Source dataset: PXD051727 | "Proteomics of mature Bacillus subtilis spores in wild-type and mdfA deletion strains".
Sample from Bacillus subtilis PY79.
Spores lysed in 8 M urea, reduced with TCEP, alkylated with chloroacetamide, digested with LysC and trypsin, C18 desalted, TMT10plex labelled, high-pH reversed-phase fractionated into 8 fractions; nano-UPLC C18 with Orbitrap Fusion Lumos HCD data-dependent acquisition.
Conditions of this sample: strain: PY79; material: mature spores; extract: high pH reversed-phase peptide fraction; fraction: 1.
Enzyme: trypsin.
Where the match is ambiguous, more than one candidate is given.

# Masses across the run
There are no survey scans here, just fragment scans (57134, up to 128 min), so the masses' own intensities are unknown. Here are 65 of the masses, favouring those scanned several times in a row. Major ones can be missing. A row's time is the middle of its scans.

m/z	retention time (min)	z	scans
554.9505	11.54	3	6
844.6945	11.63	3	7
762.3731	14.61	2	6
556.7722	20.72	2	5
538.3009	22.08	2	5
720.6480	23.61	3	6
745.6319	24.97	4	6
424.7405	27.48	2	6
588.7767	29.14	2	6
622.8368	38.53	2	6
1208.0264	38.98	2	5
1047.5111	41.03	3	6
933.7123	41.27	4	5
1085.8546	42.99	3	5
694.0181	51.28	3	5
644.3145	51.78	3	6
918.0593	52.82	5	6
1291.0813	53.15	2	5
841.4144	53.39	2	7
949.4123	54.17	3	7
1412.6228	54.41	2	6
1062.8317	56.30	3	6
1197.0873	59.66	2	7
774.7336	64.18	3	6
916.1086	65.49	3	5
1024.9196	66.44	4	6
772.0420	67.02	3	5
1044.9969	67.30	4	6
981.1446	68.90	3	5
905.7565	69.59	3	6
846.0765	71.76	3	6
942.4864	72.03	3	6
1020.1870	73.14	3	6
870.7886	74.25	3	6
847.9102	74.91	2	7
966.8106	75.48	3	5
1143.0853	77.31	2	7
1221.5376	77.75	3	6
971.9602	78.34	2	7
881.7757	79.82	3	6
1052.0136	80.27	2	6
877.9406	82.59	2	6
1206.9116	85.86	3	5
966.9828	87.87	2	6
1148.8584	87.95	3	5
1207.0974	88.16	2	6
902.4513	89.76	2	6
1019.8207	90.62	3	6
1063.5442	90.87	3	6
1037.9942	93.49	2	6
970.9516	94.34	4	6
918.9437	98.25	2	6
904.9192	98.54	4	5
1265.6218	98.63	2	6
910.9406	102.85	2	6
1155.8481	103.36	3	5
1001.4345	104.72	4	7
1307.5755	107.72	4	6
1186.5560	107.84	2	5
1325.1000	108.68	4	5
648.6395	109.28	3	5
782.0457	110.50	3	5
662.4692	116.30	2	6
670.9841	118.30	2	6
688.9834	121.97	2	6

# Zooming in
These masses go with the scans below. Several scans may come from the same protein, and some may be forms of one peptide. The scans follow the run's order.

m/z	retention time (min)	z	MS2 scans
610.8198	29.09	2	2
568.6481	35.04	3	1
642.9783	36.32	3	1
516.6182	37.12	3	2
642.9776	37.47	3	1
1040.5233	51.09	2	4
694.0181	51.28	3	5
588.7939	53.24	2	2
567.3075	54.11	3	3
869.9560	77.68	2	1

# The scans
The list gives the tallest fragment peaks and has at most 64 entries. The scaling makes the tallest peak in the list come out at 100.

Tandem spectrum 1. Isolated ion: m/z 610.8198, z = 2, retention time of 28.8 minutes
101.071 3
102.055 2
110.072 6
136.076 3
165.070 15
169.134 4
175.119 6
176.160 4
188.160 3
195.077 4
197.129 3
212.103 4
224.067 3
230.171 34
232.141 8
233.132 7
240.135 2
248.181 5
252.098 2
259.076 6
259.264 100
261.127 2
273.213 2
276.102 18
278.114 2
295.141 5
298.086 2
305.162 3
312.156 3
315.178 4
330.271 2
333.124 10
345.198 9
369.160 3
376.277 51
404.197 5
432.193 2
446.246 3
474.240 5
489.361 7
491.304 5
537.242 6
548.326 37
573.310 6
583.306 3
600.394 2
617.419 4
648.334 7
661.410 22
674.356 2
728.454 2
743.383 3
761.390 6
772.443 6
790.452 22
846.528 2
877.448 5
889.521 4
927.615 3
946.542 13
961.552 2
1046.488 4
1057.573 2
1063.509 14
Candidate sequences:
1) [+229.1629]-DLDTSVEGR | 90%
Fragment assignments: 102.055 is imm E, 175.119 is y1, 230.171 is whole tag, 232.141 is y2, 345.198 is b1, 573.310 is b3, 648.334 is y6, 674.356 is b4, 743.383 is b5-H2O, 761.390 is b5

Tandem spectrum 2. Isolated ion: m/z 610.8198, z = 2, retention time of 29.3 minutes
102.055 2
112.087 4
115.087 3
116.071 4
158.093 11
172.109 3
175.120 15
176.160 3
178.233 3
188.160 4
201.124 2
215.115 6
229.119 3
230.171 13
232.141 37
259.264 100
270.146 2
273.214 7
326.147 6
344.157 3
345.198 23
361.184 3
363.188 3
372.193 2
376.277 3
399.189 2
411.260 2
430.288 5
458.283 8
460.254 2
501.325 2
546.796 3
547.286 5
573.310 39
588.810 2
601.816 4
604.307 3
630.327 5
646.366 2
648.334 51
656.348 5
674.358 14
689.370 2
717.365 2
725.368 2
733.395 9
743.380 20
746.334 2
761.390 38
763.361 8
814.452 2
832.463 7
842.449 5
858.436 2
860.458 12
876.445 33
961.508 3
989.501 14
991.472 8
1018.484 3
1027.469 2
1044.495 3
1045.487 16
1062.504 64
The same precursor as scan 1. The peaks in common include scan 1's b1, b3, b4, b5, y1, y2 and y6.
Candidate sequences:
1) [+229.1629]-DLDTSVEGR | 99%
Fragment assignments: 102.055 is imm E, 112.087 is imm R-NH3, 158.093 is y1-NH3, 175.120 is y1, 201.124 is int(LD-CO), 215.115 is y2-NH3, 229.119 is int(LD), 230.171 is whole tag, 232.141 is y2, 344.157 is y3-NH3, 345.198 is b1, 361.184 is y3, 430.288 is a2, 458.283 is b2, 460.254 is y4, 547.286 is y5, 573.310 is b3, 601.816 is precursor-H2O 2+, 630.327 is y6-H2O, 646.366 is a4, 648.334 is y6, 656.348 is b4-H2O, 674.358 is b4, 733.395 is a5, 743.380 is b5-H2O, 746.334 is y7-NH3, 761.390 is b5, 763.361 is y7, 832.463 is a6, 842.449 is b6-H2O, 858.436 is y8-H2O, 860.458 is b6, 876.445 is y8, 961.508 is a7, 989.501 is b7

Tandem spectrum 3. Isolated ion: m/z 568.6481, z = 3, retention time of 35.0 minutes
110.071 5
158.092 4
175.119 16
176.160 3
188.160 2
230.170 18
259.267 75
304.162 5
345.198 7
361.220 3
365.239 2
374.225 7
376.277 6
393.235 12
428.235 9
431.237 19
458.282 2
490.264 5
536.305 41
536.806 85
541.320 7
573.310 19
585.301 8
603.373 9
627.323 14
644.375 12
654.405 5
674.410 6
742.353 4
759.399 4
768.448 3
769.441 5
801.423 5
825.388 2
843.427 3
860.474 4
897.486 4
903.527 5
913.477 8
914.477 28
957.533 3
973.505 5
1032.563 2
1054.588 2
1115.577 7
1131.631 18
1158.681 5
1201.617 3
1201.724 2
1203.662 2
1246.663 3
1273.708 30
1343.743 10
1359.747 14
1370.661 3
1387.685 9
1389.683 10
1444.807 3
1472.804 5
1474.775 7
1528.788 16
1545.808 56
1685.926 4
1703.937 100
Candidate sequences:
1) [+229.1629]-DLDVEK[+229.1629]DAQGR | 99%
Fragment assignments: 158.092 is y1-NH3, 175.119 is y1, 230.170 is whole tag, 345.198 is b1, 431.237 is y4, 458.282 is b2, 573.310 is b3, 801.423 is b5, 903.527 is y6, 1032.563 is y7, 1131.631 is y8, 1158.681 is b6, 1246.663 is y9, 1273.708 is b7, 1359.747 is y10, 1444.807 is a9, 1472.804 is b9, 1703.937 is precursor

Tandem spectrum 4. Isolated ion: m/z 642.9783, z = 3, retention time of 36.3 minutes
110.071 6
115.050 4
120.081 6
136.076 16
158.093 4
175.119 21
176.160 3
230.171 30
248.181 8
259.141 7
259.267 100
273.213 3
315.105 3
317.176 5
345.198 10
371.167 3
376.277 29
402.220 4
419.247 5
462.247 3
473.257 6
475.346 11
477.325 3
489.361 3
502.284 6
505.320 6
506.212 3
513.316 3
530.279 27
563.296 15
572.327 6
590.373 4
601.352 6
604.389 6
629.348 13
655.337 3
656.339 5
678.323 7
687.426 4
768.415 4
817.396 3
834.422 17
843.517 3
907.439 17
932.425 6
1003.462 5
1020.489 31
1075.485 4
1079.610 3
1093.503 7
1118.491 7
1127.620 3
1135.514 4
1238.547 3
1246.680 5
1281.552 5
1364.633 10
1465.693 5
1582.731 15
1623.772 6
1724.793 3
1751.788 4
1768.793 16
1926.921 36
Candidate sequences:
1) [+229.1629]-N[+0.9840]GQVYDADRDTWTR | 99%
Fragment assignments: 136.076 is imm Y, 158.093 is y1-NH3, 175.119 is y1, 230.171 is whole tag, 259.141 is y2-NH3, 345.198 is b1, 402.220 is b2, 462.247 is y3, 502.284 is a3, 530.279 is b3, 563.296 is y4, 601.352 is a4, 629.348 is b4, 678.323 is y5, 817.396 is y6-NH3, 834.422 is y6, 907.439 is b6, 932.425 is y7-NH3, 1003.462 is y8-NH3, 1020.489 is y8, 1075.485 is b8-H2O, 1093.503 is b8, 1118.491 is y9-NH3, 1135.514 is y9, 1281.552 is y10-NH3, 1364.633 is b10, 1582.731 is y13, 1926.921 is precursor

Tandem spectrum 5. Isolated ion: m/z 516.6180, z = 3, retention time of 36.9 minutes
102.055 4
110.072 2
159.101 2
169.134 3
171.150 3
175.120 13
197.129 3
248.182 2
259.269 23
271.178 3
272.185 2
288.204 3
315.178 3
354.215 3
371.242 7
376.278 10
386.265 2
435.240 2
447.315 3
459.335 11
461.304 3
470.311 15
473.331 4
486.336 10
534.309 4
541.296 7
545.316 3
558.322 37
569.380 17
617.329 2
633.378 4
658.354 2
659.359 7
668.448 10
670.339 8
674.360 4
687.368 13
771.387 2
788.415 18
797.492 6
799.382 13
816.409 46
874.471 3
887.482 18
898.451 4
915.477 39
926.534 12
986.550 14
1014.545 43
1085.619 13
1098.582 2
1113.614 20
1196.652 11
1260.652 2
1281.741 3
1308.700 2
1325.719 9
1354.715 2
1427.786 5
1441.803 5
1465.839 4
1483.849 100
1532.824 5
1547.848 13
Candidate sequences:
1) [+229.1629]-RGDEEVVVM[+15.9949]IR | 99%
Fragment assignments: 102.055 is imm E, 175.120 is y1, 271.178 is y2-NH3, 288.204 is y2, 371.242 is y3-CH4SO, 435.240 is y3, 470.311 is y4-CH4SO, 534.309 is y4, 541.296 is b3-NH3, 558.322 is b3, 569.380 is y5-CH4SO, 633.378 is y5, 668.448 is y6-CH4SO, 670.339 is b4-NH3, 687.368 is b4, 788.415 is a5, 797.492 is y7-CH4SO, 799.382 is b5-NH3, 816.409 is b5, 887.482 is a6, 898.451 is b6-NH3, 915.477 is b6, 926.534 is y8-CH4SO, 986.550 is a7, 1014.545 is b7, 1085.619 is a8, 1098.582 is y10-CH4SO, 1113.614 is b8, 1196.652 is b9-CH4SO, 1260.652 is b9, 1547.848 is precursor

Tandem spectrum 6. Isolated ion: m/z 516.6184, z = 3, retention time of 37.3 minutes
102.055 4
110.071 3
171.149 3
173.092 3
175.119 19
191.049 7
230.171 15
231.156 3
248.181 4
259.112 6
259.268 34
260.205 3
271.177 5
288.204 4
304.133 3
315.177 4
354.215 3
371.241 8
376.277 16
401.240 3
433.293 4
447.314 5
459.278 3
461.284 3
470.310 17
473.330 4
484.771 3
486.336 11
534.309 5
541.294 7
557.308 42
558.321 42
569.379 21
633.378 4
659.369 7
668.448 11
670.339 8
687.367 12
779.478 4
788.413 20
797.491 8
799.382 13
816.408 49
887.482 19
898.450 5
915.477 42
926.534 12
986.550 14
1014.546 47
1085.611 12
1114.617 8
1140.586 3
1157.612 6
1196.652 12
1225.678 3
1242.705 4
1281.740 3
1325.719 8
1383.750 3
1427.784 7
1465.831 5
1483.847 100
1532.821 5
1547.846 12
The same precursor as scan 5 and at about the same time. The peaks in common include that scan's b4, b5, b6, b7, y1, y2, y4 and y5.
Candidate sequences:
1) [+229.1629]-RGDEEVVVM[+15.9949]IR | 99%
Fragment assignments: 102.055 is imm E, 175.119 is y1, 230.171 is whole tag, 271.177 is y2-NH3, 288.204 is y2, 371.241 is y3-CH4SO, 470.310 is y4-CH4SO, 534.309 is y4, 541.294 is b3-NH3, 557.308 is b8 2+, 558.321 is b3, 569.379 is y5-CH4SO, 633.378 is y5, 659.369 is a4, 668.448 is y6-CH4SO, 670.339 is b4-NH3, 687.367 is b4, 788.413 is a5, 797.491 is y7-CH4SO, 799.382 is b5-NH3, 816.408 is b5, 887.482 is a6, 898.450 is b6-NH3, 915.477 is b6, 926.534 is y8-CH4SO, 986.550 is a7, 1014.546 is b7, 1196.652 is b9-CH4SO, 1547.846 is precursor

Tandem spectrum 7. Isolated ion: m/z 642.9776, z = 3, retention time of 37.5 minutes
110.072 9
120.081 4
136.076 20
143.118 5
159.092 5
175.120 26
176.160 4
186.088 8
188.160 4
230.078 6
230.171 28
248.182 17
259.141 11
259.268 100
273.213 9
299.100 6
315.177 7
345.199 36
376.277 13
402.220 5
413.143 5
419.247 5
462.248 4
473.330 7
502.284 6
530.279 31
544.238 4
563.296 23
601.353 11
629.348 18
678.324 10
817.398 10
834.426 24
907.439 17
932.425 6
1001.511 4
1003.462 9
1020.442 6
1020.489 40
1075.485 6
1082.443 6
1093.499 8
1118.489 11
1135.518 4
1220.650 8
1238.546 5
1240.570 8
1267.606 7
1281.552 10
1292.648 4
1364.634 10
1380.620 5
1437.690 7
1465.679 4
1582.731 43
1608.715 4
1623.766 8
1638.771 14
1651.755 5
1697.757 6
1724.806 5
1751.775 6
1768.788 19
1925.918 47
Same precursor as scan 4. Shared peaks include scan 4's y1, y3, y4, y5, y6, y8, y9 and y13.
Candidate sequences:
1) [+229.1629]-N[+0.9840]GQVYDADRDTWTR | 99%
Fragment assignments: 136.076 is imm Y, 159.092 is imm W, 175.120 is y1, 186.088 is int(GQ), 230.171 is whole tag, 259.141 is y2-NH3, 345.199 is b1, 402.220 is b2, 462.248 is y3, 502.284 is a3, 530.279 is b3, 563.296 is y4, 601.353 is a4, 629.348 is b4, 678.324 is y5, 817.398 is y6-NH3, 834.426 is y6, 907.439 is b6, 932.425 is y7-NH3, 1003.462 is y8-NH3, 1020.489 is y8, 1075.485 is b8-H2O, 1093.499 is b8, 1118.489 is y9-NH3, 1135.518 is y9, 1281.552 is y10-NH3, 1364.634 is b10, 1380.620 is y11-NH3, 1437.690 is a11, 1465.679 is b11, 1582.731 is y13, 1623.766 is a12, 1651.755 is b12

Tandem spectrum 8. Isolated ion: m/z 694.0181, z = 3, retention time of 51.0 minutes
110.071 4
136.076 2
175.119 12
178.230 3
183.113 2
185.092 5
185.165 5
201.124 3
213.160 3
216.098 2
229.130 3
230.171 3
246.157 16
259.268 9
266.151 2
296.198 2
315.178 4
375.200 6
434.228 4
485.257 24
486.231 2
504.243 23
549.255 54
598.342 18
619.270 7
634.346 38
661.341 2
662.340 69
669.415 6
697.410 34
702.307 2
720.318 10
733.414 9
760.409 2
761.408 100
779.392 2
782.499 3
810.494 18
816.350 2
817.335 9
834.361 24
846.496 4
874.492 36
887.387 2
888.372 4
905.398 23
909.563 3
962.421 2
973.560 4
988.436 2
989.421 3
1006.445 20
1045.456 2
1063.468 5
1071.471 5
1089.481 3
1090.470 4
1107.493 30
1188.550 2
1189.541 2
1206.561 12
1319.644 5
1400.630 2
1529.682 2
Candidate sequences:
1) [+229.1629]-GM[+15.9949]DIVIVTTANTDEEAR | 99%
Fragment assignments: 175.119 is y1, 183.113 is int(VT-H2O), 185.165 is int(IV-CO), 201.124 is int(VT), 213.160 is int(IV), 216.098 is int(NT), 229.130 is y2-NH3, 230.171 is whole tag, 246.157 is y2, 375.200 is y3, 434.228 is b2, 485.257 is b3-CH4SO, 486.231 is y4-H2O, 504.243 is y4, 549.255 is b3, 598.342 is b4-CH4SO, 619.270 is y5, 634.346 is a4, 662.340 is b4, 697.410 is b5-CH4SO, 702.307 is y6-H2O, 720.318 is y6, 733.414 is a5, 761.408 is b5, 810.494 is b6-CH4SO, 816.350 is y7-H2O, 817.335 is y7-NH3, 834.361 is y7, 846.496 is a6, 874.492 is b6, 887.387 is y8-H2O, 888.372 is y8-NH3, 905.398 is y8, 909.563 is b7-CH4SO, 973.560 is b7, 988.436 is y9-H2O, 989.421 is y9-NH3, 1006.445 is y9, 1089.481 is y10-H2O, 1090.470 is y10-NH3, 1107.493 is y10, 1188.550 is y11-H2O, 1189.541 is y11-NH3, 1206.561 is y11, 1319.644 is y12

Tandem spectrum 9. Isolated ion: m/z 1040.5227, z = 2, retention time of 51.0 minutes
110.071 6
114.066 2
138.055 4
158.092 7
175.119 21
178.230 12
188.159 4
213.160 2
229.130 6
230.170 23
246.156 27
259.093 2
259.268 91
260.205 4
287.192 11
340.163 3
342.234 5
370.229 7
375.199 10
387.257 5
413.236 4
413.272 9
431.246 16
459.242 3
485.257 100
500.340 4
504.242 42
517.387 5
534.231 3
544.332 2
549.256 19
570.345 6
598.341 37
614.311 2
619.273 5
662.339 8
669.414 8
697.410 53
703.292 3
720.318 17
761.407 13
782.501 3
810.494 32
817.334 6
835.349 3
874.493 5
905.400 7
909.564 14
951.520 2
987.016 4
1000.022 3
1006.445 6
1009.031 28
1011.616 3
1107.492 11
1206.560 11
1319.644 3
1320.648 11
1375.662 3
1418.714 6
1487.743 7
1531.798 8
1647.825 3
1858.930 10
Same neutral mass as scan 8, at another charge and at about the same time. Shared peaks include scan 8's y4, y5, y6, y8, y9, y10, y11 and y12.
Candidate sequences:
1) [+229.1629]-GM[+15.9949]DIVIVTTANTDEEAR | 99%
Fragment assignments: 158.092 is y1-NH3, 175.119 is y1, 229.130 is y2-NH3, 230.170 is whole tag, 246.156 is y2, 287.192 is b1, 370.229 is b2-CH4SO, 375.199 is y3, 485.257 is b3-CH4SO, 504.242 is y4, 549.256 is b3, 598.341 is b4-CH4SO, 619.273 is y5, 662.339 is b4, 697.410 is b5-CH4SO, 703.292 is y6-NH3, 720.318 is y6, 761.407 is b5, 810.494 is b6-CH4SO, 817.334 is y7-NH3, 874.493 is b6, 905.400 is y8, 909.564 is b7-CH4SO, 1006.445 is y9, 1107.492 is y10, 1206.560 is y11, 1319.644 is y12, 1418.714 is y13, 1531.798 is y14

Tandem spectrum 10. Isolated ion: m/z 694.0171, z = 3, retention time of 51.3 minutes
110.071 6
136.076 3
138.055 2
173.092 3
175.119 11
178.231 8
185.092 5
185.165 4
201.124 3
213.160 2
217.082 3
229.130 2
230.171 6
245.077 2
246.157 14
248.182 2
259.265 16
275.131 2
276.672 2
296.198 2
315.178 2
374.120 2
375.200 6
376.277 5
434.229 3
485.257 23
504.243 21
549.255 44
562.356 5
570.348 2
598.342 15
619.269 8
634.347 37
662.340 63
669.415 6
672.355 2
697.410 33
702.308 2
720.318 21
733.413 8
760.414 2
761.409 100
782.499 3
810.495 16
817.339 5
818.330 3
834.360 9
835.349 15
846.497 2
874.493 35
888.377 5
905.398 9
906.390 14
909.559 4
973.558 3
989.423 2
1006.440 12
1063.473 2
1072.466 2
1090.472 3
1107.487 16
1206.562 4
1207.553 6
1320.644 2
Same neutral mass as scan 9, at another charge and at about the same time. Shared peaks include that scan's y3, y4, y5, y6, y8, y9, y10 and y11.
Candidate sequences:
1) [+229.1629]-GM[+15.9949]DIVIVTTANTDEEAR | 99%
Fragment assignments: 173.092 is int(TA), 175.119 is y1, 185.165 is int(IV-CO), 201.124 is int(VT), 213.160 is int(IV), 217.082 is int(TD), 229.130 is y2-NH3, 230.171 is whole tag, 245.077 is int(DE), 246.157 is y2, 374.120 is int(DEE), 375.200 is y3, 434.229 is b2, 485.257 is b3-CH4SO, 504.243 is y4, 549.255 is b3, 598.342 is b4-CH4SO, 619.269 is y5, 634.347 is a4, 662.340 is b4, 697.410 is b5-CH4SO, 702.308 is y6-H2O, 720.318 is y6, 733.413 is a5, 761.409 is b5, 810.495 is b6-CH4SO, 817.339 is y7-NH3, 834.360 is y7, 846.497 is a6, 874.493 is b6, 888.377 is y8-NH3, 905.398 is y8, 909.559 is b7-CH4SO, 973.558 is b7, 989.423 is y9-NH3, 1006.440 is y9, 1090.472 is y10-NH3, 1107.487 is y10, 1206.562 is y11

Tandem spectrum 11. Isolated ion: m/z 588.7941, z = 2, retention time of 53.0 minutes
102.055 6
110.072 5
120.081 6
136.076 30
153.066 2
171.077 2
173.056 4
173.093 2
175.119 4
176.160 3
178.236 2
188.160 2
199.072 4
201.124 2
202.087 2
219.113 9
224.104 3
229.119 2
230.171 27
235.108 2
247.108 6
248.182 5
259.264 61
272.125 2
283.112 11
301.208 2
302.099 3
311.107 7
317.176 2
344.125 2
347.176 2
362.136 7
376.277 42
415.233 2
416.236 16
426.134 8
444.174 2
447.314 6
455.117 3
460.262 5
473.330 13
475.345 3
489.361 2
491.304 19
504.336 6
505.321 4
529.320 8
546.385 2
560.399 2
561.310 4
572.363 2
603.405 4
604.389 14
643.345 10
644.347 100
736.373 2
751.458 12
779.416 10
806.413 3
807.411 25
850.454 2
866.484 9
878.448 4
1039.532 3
Candidate sequences:
1) M[+15.9949]YDFLDK[+229.1629] | 99%
Fragment assignments: 120.081 is imm F, 136.076 is imm Y, 230.171 is whole tag, 247.108 is b2-CH4SO, 283.112 is a2, 311.107 is b2, 362.136 is b3-CH4SO, 376.277 is y1, 426.134 is b3, 491.304 is y2, 604.389 is y3, 751.458 is y4, 866.484 is y5

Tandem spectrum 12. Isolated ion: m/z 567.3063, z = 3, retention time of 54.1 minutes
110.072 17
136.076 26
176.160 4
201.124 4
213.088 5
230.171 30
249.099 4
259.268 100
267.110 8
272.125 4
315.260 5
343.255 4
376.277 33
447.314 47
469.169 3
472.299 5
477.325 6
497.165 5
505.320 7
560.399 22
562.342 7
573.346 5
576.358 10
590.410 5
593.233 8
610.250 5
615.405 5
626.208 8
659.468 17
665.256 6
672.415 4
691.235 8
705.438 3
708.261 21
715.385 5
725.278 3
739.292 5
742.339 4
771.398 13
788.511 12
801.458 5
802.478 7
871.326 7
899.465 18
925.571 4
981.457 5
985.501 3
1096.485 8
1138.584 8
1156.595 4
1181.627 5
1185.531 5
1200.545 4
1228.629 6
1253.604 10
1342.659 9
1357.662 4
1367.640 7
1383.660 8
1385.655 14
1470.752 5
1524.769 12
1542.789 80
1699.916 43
Candidate sequences: not identified

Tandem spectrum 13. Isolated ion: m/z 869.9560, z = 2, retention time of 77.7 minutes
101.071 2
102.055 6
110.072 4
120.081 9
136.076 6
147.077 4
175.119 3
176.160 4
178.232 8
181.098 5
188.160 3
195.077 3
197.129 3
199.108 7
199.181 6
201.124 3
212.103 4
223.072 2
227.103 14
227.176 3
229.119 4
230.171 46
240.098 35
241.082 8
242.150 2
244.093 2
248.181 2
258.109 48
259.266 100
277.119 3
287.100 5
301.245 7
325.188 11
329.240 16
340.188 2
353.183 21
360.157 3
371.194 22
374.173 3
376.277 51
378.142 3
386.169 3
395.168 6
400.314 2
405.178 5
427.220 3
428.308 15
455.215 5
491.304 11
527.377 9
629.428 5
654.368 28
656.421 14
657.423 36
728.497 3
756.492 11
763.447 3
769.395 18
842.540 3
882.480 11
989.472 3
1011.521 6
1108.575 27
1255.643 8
Candidate sequences:
1) EQLIFPEIDYDK[+229.1629] | 99%
Fragment assignments: 101.071 is imm Q, 102.055 is a1, 120.081 is imm F, 136.076 is imm Y, 199.108 is int(PE-CO), 199.181 is int(LI-CO), 201.124 is int(ID-CO), 227.103 is int(PE), 227.176 is int(LI), 229.119 is int(ID), 230.171 is whole tag, 240.098 is b2-H2O, 241.082 is b2-NH3, 242.150 is int(QL), 258.109 is b2, 340.188 is int(PEI), 353.183 is b3-H2O, 371.194 is b3, 374.173 is int(FPE), 376.277 is y1, 455.215 is int(PEID), 491.304 is y2, 654.368 is y3, 769.395 is y4, 882.480 is y5, 1011.521 is y6, 1108.575 is y7, 1255.643 is y8

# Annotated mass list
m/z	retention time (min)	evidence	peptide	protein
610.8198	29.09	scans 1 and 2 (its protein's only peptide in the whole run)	[+229.1629]-DLDTSVEGR	hprT (rests on one peptide)
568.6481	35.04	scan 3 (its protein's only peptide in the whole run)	[+229.1629]-DLDVEK[+229.1629]DAQGR	yutJ (rests on one peptide)
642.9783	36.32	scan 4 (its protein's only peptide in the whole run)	[+229.1629]-N[+0.9840]GQVYDADRDTWTR	yfmC (rests on one peptide)
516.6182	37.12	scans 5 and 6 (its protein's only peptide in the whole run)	[+229.1629]-RGDEEVVVM[+15.9949]IR	hmoA (rests on one peptide)
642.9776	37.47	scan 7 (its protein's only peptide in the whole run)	[+229.1629]-N[+0.9840]GQVYDADRDTWTR	yfmC (rests on one peptide)
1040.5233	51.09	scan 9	[+229.1629]-GM[+15.9949]DIVIVTTANTDEEAR	rplE
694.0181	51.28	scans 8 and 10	[+229.1629]-GM[+15.9949]DIVIVTTANTDEEAR	rplE
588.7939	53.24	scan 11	M[+15.9949]YDFLDK[+229.1629]	rplE
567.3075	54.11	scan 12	unknown	-
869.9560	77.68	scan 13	EQLIFPEIDYDK[+229.1629]	rplE

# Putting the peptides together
- Scans 8, 9, 10, 11 and 13: 3 peptides of Large ribosomal subunit protein uL5 (rplE, P12877). These scans cover residues 96-102, 134-145 and 151-167 of its 179 residues.